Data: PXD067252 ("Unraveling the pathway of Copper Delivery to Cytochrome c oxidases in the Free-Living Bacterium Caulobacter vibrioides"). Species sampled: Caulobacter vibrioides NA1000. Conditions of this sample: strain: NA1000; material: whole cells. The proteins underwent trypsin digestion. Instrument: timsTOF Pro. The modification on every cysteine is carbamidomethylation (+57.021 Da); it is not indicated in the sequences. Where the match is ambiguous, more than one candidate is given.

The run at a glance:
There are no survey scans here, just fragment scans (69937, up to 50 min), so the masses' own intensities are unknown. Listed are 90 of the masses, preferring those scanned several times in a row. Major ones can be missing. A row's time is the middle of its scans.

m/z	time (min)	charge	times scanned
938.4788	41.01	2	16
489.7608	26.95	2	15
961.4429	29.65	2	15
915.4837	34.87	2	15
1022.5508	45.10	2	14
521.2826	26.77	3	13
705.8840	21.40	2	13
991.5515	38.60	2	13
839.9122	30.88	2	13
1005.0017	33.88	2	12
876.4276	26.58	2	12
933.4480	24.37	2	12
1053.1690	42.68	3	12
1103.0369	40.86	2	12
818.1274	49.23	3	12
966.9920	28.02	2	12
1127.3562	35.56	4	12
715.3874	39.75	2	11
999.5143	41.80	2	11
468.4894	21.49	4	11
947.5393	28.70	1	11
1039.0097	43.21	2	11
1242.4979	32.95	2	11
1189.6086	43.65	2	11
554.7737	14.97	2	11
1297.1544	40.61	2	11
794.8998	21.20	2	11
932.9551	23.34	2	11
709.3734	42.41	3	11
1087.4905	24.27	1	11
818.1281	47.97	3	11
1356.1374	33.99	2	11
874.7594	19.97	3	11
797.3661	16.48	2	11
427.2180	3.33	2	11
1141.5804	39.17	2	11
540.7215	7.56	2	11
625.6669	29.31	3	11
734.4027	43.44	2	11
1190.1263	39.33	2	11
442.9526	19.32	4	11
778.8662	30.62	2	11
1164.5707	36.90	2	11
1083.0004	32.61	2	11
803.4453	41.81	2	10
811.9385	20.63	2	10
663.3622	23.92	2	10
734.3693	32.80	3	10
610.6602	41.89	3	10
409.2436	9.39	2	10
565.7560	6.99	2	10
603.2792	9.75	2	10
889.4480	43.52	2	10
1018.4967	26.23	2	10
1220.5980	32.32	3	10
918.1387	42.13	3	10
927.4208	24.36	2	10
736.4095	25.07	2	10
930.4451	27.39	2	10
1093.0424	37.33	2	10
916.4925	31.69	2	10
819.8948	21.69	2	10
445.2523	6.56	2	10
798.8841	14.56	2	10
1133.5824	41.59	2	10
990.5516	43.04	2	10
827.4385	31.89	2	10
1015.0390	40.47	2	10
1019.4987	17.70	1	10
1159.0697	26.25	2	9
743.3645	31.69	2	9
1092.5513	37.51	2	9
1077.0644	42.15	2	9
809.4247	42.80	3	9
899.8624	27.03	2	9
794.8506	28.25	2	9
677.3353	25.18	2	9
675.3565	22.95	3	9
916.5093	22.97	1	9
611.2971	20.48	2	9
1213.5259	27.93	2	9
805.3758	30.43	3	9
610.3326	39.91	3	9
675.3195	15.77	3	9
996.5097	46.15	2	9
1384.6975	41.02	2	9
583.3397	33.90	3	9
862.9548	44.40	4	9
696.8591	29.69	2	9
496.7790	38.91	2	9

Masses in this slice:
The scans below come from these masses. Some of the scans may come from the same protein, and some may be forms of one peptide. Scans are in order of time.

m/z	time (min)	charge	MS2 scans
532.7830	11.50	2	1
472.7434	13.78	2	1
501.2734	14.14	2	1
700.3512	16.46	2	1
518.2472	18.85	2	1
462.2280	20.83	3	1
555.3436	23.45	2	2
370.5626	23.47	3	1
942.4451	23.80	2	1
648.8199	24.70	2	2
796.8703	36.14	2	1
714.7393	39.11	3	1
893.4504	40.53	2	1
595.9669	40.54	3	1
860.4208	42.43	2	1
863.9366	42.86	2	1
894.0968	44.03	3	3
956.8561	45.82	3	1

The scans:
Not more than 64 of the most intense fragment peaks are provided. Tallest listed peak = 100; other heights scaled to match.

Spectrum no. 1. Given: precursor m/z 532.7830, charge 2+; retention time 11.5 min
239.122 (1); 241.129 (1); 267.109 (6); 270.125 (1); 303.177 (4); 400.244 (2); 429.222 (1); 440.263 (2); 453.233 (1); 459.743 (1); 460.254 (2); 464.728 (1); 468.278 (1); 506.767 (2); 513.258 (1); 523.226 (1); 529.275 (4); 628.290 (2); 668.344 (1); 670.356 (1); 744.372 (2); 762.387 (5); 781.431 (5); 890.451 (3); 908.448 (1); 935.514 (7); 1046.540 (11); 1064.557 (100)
Interpretation: EHLRPEQR (confidence 99%)
Identified fragments: 267.109 = b2, 303.177 = y2, 459.743 = y7-NH3 2+, 529.275 = y4, 668.344 = y5-NH3, 744.372 = b6-H2O, 762.387 = b6, 781.431 = y6-NH3, 890.451 = b7, 935.514 = y7, 1064.557 = precursor

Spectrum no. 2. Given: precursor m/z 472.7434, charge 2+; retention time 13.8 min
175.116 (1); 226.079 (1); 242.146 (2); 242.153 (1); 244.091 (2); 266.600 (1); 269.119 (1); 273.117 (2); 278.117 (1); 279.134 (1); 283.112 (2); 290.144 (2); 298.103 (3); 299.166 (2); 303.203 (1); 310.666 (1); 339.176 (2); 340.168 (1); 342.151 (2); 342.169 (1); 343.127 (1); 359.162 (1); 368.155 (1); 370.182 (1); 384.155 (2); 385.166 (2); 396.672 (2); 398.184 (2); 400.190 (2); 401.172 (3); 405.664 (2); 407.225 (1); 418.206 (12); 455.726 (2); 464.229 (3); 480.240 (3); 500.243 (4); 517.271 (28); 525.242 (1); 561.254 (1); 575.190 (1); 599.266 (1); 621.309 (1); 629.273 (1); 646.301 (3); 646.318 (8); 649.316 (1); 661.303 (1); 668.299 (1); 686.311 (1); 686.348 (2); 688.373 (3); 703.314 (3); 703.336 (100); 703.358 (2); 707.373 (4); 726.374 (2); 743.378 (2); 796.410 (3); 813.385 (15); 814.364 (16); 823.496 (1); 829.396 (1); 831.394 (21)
Interpretation: LQGEVQDR (confidence 99%)
Identified fragments: 175.116 = y1, 242.153 = b2, 244.091 = QD internal, 273.117 = y2-NH3, 290.144 = y2, 299.166 = b3, 400.190 = y3-H2O, 401.172 = y3-NH3, 418.206 = y3, 464.229 = precursor-NH3 2+, 500.243 = y4-NH3, 517.271 = y4, 646.318 = y5, 686.311 = y6-NH3, 703.336 = y6, 813.385 = y7-H2O, 814.364 = y7-NH3, 831.394 = y7

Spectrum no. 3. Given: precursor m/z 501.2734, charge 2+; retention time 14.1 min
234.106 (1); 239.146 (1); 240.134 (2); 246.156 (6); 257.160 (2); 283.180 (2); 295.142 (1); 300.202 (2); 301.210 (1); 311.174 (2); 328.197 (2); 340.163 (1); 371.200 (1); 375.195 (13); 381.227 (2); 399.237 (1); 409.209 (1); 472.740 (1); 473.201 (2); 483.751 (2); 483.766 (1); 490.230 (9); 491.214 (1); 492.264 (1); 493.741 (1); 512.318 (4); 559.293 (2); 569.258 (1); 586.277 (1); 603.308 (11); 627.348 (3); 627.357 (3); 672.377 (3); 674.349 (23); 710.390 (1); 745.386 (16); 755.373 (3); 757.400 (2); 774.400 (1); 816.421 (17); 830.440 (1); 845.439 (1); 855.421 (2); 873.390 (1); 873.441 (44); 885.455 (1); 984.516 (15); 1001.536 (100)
Interpretation: KGAAALDEAR (confidence 99%)
Identified fragments: 239.146 = b3-H2O, 240.134 = b3-NH3, 246.156 = y2, 257.160 = b3, 300.202 = a4, 311.174 = b4-NH3, 328.197 = b4, 375.195 = y3, 381.227 = b5-H2O, 399.237 = b5, 473.201 = y4-NH3, 490.230 = y4, 492.264 = precursor-H2O 2+, 512.318 = b6, 586.277 = y5-NH3, 603.308 = y5, 627.348 = b7, 674.349 = y6, 745.386 = y7, 816.421 = y8, 855.421 = y9-H2O, 873.441 = y9, 1001.536 = precursor

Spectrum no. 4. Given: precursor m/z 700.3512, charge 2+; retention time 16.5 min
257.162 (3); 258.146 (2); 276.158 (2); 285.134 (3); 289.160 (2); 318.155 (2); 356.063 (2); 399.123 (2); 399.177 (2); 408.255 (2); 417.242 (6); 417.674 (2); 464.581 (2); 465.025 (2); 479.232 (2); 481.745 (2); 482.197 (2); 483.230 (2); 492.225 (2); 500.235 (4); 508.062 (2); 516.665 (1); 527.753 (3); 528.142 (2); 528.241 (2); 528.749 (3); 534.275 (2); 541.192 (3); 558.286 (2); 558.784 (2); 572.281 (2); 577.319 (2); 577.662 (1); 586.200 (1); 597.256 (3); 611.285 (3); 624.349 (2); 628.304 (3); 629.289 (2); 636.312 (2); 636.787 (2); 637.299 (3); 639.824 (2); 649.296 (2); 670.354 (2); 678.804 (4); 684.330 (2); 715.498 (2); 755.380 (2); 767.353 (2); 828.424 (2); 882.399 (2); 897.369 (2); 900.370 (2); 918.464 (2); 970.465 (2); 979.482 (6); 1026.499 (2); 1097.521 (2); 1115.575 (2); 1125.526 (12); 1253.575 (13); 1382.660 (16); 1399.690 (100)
Interpretation: HFNRPMAEAAQK (confidence 99%)
Identified fragments: 257.162 = y2-H2O, 258.146 = y2-NH3, 285.134 = b2, 399.177 = b3, 417.242 = y4, 483.230 = b8-H2O 2+, 492.225 = b8 2+, 527.753 = b9 2+, 558.286 = y10 2+, 558.784 = y10 2+ 13C, 1115.575 = y10, 1125.526 = b10, 1253.575 = b11, 1399.690 = precursor

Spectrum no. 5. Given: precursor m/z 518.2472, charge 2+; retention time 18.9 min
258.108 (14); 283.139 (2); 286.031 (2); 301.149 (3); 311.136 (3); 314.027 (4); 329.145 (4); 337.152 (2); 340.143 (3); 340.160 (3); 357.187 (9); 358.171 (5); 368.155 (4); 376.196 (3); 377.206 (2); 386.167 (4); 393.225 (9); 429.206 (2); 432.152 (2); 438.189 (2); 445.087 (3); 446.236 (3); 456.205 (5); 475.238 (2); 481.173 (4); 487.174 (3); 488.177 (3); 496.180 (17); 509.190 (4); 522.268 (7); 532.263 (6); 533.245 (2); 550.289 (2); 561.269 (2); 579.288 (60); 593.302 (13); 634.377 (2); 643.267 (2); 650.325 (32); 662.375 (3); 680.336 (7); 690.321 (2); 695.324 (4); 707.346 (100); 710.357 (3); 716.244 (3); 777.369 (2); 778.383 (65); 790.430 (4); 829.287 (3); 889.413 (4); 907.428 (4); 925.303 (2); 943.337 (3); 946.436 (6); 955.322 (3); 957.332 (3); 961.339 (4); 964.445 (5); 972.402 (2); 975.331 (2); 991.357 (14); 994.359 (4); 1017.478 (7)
Interpretation: AGEAGAGEAFR (confidence 99%)
Identified fragments: 258.108 = b3, 301.149 = a4, 311.136 = b4-H2O, 329.145 = b4, 358.171 = a5, 368.155 = b5-H2O, 376.196 = y3-NH3, 386.167 = b5, 393.225 = y3, 522.268 = y4, 579.288 = y5, 643.267 = b8, 650.325 = y6, 690.321 = y7-NH3, 707.346 = y7, 778.383 = y8, 889.413 = y9-H2O, 907.428 = y9, 946.436 = y10-H2O, 964.445 = y10
Likely also present: IHRPASQPQTEQYGHYR, charge 4, m/z 517.76; its peaks: 475.238 = y3, 532.263 = y4, 662.375 = b6, 695.324 = y5, 790.430 = b7

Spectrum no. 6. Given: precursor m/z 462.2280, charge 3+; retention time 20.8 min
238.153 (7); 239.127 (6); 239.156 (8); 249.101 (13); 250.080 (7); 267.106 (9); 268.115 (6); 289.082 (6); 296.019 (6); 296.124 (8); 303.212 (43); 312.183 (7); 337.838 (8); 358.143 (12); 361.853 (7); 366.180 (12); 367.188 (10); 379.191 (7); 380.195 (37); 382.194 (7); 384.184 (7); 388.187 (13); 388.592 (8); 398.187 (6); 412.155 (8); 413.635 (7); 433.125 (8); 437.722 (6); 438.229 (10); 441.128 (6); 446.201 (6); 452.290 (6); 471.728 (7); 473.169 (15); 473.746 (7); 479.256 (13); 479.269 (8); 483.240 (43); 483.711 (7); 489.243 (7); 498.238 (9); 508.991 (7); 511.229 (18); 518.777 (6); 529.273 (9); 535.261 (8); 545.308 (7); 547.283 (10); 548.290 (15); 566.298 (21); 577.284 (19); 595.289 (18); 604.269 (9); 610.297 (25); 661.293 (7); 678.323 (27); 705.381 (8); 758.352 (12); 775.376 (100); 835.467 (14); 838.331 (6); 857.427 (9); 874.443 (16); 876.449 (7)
Interpretation: MIEHVPMEDKR (confidence 99%)
Identified fragments: 303.212 = y2, 337.838 = y8 3+, 358.143 = PME internal, 379.191 = y6-H2O 2+, 388.187 = y6 2+, 437.722 = y7 2+, 473.169 = PMED internal, 479.256 = IEHV internal, 511.229 = b4, 529.273 = y4-H2O, 547.283 = y4, 610.297 = b5, 661.293 = y5-NH3, 678.323 = y5, 758.352 = y6-NH3, 775.376 = y6, 857.427 = y7-NH3, 874.443 = y7

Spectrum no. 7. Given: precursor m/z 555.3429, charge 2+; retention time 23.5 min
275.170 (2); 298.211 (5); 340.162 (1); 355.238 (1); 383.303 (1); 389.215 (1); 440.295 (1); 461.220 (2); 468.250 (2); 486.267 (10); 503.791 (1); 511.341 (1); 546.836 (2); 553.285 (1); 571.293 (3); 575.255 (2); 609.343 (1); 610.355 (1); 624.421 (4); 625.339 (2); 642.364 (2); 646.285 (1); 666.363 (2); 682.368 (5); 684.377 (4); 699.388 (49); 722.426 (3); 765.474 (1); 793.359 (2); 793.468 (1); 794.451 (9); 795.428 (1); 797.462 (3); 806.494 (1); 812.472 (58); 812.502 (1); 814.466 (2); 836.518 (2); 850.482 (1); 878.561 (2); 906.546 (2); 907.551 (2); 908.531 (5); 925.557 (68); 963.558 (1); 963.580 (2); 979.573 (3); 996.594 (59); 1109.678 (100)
Interpretation: IAIIGRPNAGK (confidence 99%)
Identified fragments: 275.170 = y3, 298.211 = b3, 340.162 = PNAG internal, 389.215 = y4, 440.295 = IIGR internal, 486.267 = y5, 546.836 = precursor-NH3 2+, 624.421 = b6, 625.339 = y6-NH3, 642.364 = y6, 682.368 = y7-NH3, 699.388 = y7, 812.472 = y8, 878.561 = a9, 906.546 = b9, 907.551 = b9 13C, 908.531 = y9-NH3, 925.557 = y9, 963.580 = b10, 979.573 = y10-NH3, 996.594 = y10, 1109.678 = precursor

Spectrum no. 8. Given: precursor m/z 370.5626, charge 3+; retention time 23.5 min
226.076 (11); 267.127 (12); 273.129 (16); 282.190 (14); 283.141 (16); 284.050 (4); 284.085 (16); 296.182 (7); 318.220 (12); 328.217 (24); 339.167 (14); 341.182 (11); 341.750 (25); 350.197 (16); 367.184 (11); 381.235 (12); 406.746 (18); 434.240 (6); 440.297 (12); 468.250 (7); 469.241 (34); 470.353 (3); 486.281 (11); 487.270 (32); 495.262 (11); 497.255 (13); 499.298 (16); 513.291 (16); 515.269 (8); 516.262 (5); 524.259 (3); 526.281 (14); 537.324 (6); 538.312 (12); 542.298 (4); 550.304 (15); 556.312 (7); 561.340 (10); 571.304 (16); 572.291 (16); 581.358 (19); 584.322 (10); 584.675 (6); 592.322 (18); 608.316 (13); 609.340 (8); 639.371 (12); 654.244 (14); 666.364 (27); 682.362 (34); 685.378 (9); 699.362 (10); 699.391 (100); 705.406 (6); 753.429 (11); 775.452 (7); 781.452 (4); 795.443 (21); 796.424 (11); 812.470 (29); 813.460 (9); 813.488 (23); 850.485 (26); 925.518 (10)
Interpretation: IAIIGRPNAGK (confidence 60%)
Identified fragments: 283.141 = PNA internal, 350.197 = y7 2+, 406.746 = y8 2+, 440.297 = IIGR internal, 469.241 = y5-NH3, 682.362 = y7-NH3, 699.391 = y7, 795.443 = y8-NH3, 812.470 = y8

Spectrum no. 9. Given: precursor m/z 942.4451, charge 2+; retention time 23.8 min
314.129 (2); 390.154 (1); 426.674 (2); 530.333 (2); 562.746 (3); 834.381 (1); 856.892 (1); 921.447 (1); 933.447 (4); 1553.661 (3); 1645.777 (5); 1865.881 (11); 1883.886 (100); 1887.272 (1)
Interpretation: HTHGTGCTLASACAAGLAK (confidence 60%)
Identified fragments: 530.333 = y6, 933.447 = precursor-H2O 2+, 1553.661 = b16, 1645.777 = y17, 1883.886 = precursor

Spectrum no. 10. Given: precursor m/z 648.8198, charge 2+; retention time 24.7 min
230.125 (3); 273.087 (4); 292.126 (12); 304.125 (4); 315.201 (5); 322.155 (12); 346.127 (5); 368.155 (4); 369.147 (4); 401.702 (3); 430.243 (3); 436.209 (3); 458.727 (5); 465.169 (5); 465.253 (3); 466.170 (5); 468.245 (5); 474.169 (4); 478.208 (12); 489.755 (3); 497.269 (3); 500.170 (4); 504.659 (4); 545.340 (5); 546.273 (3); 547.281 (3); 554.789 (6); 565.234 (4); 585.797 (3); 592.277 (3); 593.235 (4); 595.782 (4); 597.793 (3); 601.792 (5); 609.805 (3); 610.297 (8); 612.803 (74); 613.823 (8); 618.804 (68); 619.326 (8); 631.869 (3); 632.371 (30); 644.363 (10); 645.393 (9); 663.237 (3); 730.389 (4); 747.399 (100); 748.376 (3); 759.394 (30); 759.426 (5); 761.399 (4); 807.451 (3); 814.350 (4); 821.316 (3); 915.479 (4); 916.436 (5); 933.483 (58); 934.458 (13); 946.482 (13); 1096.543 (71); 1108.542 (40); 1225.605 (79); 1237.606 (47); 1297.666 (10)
Interpretation: none found

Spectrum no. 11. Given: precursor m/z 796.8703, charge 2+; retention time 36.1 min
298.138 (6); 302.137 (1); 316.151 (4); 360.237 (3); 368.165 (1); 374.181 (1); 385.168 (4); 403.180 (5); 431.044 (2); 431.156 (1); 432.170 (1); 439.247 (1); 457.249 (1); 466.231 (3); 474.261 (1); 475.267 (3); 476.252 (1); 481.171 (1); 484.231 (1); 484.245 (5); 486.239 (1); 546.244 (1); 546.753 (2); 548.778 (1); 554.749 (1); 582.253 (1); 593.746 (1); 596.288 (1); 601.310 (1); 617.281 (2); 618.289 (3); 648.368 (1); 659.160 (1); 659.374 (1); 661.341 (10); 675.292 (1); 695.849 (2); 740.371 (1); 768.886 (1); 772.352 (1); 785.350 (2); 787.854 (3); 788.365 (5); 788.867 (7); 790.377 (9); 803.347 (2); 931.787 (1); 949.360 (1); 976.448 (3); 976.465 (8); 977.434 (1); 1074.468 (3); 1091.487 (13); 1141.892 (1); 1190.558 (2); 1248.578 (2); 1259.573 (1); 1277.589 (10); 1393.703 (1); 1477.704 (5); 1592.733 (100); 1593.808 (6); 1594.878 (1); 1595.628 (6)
Interpretation: DSISVDWEWDGRK (confidence 99%)
Identified fragments: 298.138 = b3-H2O, 302.137 = SVD internal, 316.151 = b3, 360.237 = y3, 385.168 = b4-H2O, 403.180 = b4, 431.156 = DWE internal, 457.249 = y4-H2O, 475.267 = y4, 484.245 = b5-H2O, 546.244 = y8 2+, 617.281 = b6, 661.341 = y5, 695.849 = y11 2+, 785.350 = b7-H2O, 787.854 = precursor-H2O 2+, 788.365 = precursor-NH3 2+, 788.867 = precursor-NH3 2+ 13C, 790.377 = y6, 803.347 = b7, 976.465 = y7, 1074.468 = y8-NH3, 1091.487 = y8, 1190.558 = y9, 1259.573 = y10-H2O, 1277.589 = y10, 1477.704 = y12, 1592.733 = precursor

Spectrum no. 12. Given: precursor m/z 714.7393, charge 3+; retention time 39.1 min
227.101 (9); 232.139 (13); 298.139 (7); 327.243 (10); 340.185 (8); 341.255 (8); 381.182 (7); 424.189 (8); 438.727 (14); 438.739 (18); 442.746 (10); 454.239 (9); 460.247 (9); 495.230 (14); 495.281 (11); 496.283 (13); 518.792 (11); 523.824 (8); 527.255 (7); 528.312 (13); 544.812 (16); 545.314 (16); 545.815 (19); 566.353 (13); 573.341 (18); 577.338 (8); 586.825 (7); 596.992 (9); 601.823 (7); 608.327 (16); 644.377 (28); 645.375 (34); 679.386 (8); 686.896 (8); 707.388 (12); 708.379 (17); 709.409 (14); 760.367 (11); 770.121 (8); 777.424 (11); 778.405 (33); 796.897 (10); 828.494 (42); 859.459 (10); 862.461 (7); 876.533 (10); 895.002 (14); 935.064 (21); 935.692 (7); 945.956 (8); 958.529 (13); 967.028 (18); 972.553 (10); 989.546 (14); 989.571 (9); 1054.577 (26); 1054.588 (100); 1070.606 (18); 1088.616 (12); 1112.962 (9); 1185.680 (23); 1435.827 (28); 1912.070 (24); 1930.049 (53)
Interpretation: LVAATHNPGKVPEIAALLDGR (confidence 99%)
Identified fragments: 227.101 = PE internal, 232.139 = y2, 340.185 = PEI internal, 460.247 = y4, 495.281 = b10 2+, 518.792 = y10-H2O 2+, 544.812 = b11 2+, 545.314 = b11 2+ 13C, 545.815 = b11 2+ 13C2, 573.341 = y5, 577.338 = y11 2+, 644.377 = y6, 679.386 = a7, 707.388 = b7, 709.409 = y14-H2O 2+, 828.494 = y8, 989.546 = b10, 1054.588 = y10, 1070.606 = b11-H2O, 1088.616 = b11, 1185.680 = b12, 1435.827 = y14, 1912.070 = y19-H2O, 1930.049 = y19

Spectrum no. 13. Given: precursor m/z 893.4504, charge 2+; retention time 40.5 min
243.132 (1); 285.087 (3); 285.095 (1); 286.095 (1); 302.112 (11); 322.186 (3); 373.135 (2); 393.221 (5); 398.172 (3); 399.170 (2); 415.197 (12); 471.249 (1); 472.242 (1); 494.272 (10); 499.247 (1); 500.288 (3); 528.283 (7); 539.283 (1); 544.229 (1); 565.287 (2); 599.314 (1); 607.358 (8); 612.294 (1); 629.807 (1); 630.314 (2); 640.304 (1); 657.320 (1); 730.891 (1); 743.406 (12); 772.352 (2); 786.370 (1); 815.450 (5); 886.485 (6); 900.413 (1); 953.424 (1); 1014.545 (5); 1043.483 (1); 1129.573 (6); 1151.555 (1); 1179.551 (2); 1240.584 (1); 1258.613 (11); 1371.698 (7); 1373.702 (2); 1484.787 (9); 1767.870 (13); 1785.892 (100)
Interpretation: WDLIEDQAAHLTAFR (confidence 99%)
Identified fragments: 243.132 = IE internal, 302.112 = b2, 322.186 = y2, 373.135 = EDQ internal, 393.221 = y3, 415.197 = b3, 494.272 = y4, 500.288 = a4, 528.283 = b4, 565.287 = y10 2+, 607.358 = y5, 629.807 = y11 2+, 630.314 = y11 2+ 13C, 657.320 = b5, 772.352 = b6, 815.450 = y7, 886.485 = y8, 900.413 = b7, 953.424 = b8-H2O, 1014.545 = y9, 1129.573 = y10, 1179.551 = b10, 1240.584 = y11-H2O, 1258.613 = y11, 1371.698 = y12, 1484.787 = y13, 1785.892 = precursor

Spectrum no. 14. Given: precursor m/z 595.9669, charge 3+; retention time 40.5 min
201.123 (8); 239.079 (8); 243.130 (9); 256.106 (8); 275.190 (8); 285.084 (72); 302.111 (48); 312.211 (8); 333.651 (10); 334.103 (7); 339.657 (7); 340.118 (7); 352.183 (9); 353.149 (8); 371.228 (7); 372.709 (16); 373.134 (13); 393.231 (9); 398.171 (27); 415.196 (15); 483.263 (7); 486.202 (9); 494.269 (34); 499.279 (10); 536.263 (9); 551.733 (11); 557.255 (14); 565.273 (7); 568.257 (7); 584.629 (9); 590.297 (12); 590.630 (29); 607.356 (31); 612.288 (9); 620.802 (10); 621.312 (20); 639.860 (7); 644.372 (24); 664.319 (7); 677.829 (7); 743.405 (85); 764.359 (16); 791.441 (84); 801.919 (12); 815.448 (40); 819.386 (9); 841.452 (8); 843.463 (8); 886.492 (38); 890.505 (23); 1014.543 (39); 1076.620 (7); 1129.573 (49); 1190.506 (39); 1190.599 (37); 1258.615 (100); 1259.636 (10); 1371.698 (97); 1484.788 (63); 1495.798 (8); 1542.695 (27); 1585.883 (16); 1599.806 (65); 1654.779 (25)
The same neutral mass as scan 13, at another charge and at about the same time. Shared peaks include scan 13's y5, y7, y8, y9, y10, y11, y12 and y13.
Interpretation: WDLIEDQAAHLTAFR (confidence 99%)
Identified fragments: 302.111 = b2, 372.709 = y6 2+, 373.134 = EDQ internal, 393.231 = y3, 415.196 = b3, 494.269 = y4, 590.297 = precursor-NH3 3+, 607.356 = y5, 620.802 = y11-H2O 2+, 677.829 = y12-NH3 2+, 815.448 = y7, 886.492 = y8, 1014.543 = y9, 1129.573 = y10, 1258.615 = y11, 1371.698 = y12, 1484.788 = y13, 1599.806 = y14

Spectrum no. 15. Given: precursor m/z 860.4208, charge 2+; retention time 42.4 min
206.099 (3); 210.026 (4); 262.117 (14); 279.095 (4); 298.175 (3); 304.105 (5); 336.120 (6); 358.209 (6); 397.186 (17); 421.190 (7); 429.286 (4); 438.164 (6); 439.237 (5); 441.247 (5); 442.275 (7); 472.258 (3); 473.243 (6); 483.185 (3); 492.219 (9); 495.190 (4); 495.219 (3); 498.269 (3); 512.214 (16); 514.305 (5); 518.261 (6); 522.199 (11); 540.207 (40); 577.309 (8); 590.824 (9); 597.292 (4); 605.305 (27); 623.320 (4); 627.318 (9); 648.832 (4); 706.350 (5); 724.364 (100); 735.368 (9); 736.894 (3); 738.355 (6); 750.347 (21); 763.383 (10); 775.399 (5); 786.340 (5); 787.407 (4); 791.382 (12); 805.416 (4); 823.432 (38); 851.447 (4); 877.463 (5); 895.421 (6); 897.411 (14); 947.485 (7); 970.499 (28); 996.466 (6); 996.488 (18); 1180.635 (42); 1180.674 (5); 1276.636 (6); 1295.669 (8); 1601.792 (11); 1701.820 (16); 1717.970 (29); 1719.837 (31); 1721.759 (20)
Interpretation: GFGYDPIFVPEGHALT (confidence 99%)
Identified fragments: 262.117 = b3, 336.120 = GYD internal, 441.247 = y4, 473.243 = DPIF internal, 483.185 = FGYD internal, 492.219 = PEGHA internal, 498.269 = y5, 512.214 = a5, 522.199 = b5-H2O, 540.207 = b5, 590.824 = y11 2+, 605.305 = PEGHAL internal, 627.318 = y6, 706.350 = y7-H2O, 724.364 = y7, 750.347 = b7, 805.416 = y8-H2O, 823.432 = y8, 897.411 = b8, 970.499 = y9, 996.488 = b9, 1180.635 = y11, 1295.669 = y12, 1719.837 = precursor

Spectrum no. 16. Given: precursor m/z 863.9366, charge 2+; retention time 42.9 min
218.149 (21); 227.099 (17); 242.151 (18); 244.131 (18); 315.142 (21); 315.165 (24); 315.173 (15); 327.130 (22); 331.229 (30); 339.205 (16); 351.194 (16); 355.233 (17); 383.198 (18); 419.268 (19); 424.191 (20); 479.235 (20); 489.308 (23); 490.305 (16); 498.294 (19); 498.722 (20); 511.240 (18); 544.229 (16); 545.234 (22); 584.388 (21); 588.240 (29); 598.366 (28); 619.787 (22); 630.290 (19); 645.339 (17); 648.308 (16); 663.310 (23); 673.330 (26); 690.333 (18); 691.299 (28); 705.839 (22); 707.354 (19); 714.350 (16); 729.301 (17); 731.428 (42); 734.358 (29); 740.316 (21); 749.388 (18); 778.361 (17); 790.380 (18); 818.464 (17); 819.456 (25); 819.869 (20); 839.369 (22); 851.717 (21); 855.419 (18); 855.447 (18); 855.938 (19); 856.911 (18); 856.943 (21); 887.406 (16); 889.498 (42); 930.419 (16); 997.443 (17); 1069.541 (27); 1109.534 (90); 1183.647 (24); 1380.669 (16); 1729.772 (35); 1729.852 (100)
Interpretation: KADNDFFASLEASIAK (confidence 99%)
Identified fragments: 218.149 = y2, 315.165 = b3, 331.229 = y3, 489.308 = y5, 498.722 = b9 2+, 544.229 = b5, 619.787 = b11 2+, 663.310 = a6, 691.299 = b6, 731.428 = y7, 818.464 = y8, 855.419 = precursor-NH3 2+, 889.498 = y9, 1109.534 = b10, 1183.647 = y11

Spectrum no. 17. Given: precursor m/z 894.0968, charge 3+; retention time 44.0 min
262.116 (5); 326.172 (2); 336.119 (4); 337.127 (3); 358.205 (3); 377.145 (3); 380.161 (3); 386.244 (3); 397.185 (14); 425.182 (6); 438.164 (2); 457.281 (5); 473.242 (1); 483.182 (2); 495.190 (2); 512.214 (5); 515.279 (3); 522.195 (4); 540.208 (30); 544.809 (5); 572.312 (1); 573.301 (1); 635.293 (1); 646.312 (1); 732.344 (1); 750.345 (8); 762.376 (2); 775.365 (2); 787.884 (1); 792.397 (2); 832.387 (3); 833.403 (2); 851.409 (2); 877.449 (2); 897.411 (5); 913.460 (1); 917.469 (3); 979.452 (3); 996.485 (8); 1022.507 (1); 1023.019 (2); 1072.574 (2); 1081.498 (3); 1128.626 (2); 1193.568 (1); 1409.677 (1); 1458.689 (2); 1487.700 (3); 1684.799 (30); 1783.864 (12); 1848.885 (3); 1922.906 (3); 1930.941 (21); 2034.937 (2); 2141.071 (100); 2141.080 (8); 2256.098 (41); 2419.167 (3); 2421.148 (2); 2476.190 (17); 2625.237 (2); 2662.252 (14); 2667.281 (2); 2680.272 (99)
Against scan 15, the neutral mass is about 960.44 Da heavier. Shared peaks include scan 15's b3, b5, b7, b8 and b9. Shifted by that mass: that scan's y5 to 1458.689 (y14 here), y7 to 1684.799 (y16 here), y8 to 1783.864 (y17 here), y9 to 1930.941 (y18 here), y11 to 2141.071 (y20 here).
Interpretation: GFGYDPIFVPEGHALTFGEMEPAAK (confidence 99%)
Identified fragments: 262.116 = b3, 326.172 = DPI internal, 336.119 = GYD internal, 386.244 = y4, 397.185 = a4, 425.182 = b4, 457.281 = PIFV internal, 473.242 = DPIF internal, 512.214 = a5, 515.279 = y5, 522.195 = b5-H2O, 540.208 = b5, 646.312 = y6, 732.344 = b7-H2O, 750.345 = b7, 775.365 = y7, 832.387 = y8, 851.409 = b16 2+, 897.411 = b8, 979.452 = y9, 996.485 = b9, 1022.507 = y19 2+, 1193.568 = y11, 1458.689 = y14, 1487.700 = b14, 1684.799 = y16, 1783.864 = y17, 1848.885 = b17, 1930.941 = y18, 2034.937 = b19, 2141.071 = y20, 2256.098 = y21, 2419.167 = y22, 2476.190 = y23, 2680.272 = precursor

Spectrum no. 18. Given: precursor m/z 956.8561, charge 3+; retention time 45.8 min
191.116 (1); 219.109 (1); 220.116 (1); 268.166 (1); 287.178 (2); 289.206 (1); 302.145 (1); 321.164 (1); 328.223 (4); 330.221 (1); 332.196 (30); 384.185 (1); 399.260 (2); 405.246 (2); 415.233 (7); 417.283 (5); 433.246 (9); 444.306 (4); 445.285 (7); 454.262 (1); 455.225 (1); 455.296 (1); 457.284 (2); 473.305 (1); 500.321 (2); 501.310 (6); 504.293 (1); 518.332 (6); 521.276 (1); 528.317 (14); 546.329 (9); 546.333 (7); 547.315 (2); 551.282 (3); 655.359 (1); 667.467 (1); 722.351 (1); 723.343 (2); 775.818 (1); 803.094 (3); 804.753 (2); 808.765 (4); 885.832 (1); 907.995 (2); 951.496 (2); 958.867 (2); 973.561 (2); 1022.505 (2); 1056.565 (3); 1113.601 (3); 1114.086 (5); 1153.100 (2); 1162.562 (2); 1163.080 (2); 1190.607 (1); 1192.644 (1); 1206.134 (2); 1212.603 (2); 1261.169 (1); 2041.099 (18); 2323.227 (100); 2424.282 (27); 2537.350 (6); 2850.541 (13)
Interpretation: AFLLTPNAPEAAALTGLVVETTEDLRR (confidence 90%)
Identified fragments: 191.116 = a2, 219.109 = b2, 328.223 = LLT internal, 332.196 = b3, 384.185 = TPNA internal, 417.283 = a4, 444.306 = y3, 445.285 = b4, 518.332 = a5, 528.317 = b5-H2O, 546.329 = b5, 551.282 = y9-NH3 2+, 907.995 = y17 2+, 1056.565 = y20 2+, 1113.601 = y21 2+, 1153.100 = y22-H2O 2+, 2041.099 = y19, 2323.227 = y22, 2424.282 = y23, 2537.350 = y24

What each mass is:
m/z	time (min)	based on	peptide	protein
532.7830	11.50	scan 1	EHLRPEQR	Aminobenzoyl-glutamate utilization protein B (A0A0H3C7W5)
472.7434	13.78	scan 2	LQGEVQDR	tolA
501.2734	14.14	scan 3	KGAAALDEAR	nepR
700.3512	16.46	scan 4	HFNRPMAEAAQK	Aminobenzoyl-glutamate utilization protein B (A0A0H3C7W5)
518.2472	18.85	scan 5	AGEAGAGEAFR	der
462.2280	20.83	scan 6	MIEHVPMEDKR	nepR
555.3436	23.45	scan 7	IAIIGRPNAGK	der
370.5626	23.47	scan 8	IAIIGRPNAGK (uncertain)	der, if the peptide is right
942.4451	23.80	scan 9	HTHGTGCTLASACAAGLAK (uncertain)	hydroxymethylpyrimidine kinase (A0A0H3CC24), if the peptide is right
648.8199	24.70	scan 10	no label	-
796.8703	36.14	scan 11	DSISVDWEWDGRK	der
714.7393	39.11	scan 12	LVAATHNPGKVPEIAALLDGR	CC_0146
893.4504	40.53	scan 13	WDLIEDQAAHLTAFR	der
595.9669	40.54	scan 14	WDLIEDQAAHLTAFR	der
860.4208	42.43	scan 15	GFGYDPIFVPEGHALT	CC_0146
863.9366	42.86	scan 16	KADNDFFASLEASIAK	tolA
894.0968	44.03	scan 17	GFGYDPIFVPEGHALTFGEMEPAAK	CC_0146
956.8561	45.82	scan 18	AFLLTPNAPEAAALTGLVVETTEDLRR	hydroxymethylpyrimidine kinase (A0A0H3CC24)

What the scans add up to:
- Scans 1 and 4: 2 peptides of Aminobenzoyl-glutamate utilization protein B (CCNA_01625, A0A0H3C7W5). These scans cover residues 261-268 and 335-346 of its 539 residues.
- Scans 2 and 16: 2 peptides of TolA protein (tolA, A0A0H3CD06). These scans cover residues 121-136 and 179-186 of its 270 residues.
- Scans 3 and 6: 2 peptides of Anti-sigma factor NepR (nepR, A0A0H3CFC9). These scans cover residues 1-21 of its 61 residues.
- Scans 5, 7, 11, 13 and 14: 4 peptides of GTPase Der (der, A0A0H3CA55). These scans cover residues 125-135, 181-191, 215-227 and 299-313 of its 588 residues. Scan 8 may belong here too.
- Scans 12, 15 and 17: 3 peptides of dITP/XTP pyrophosphatase (CC_0146, Q9ABS4). These scans cover residues 5-25 and 151-175 of its 194 residues.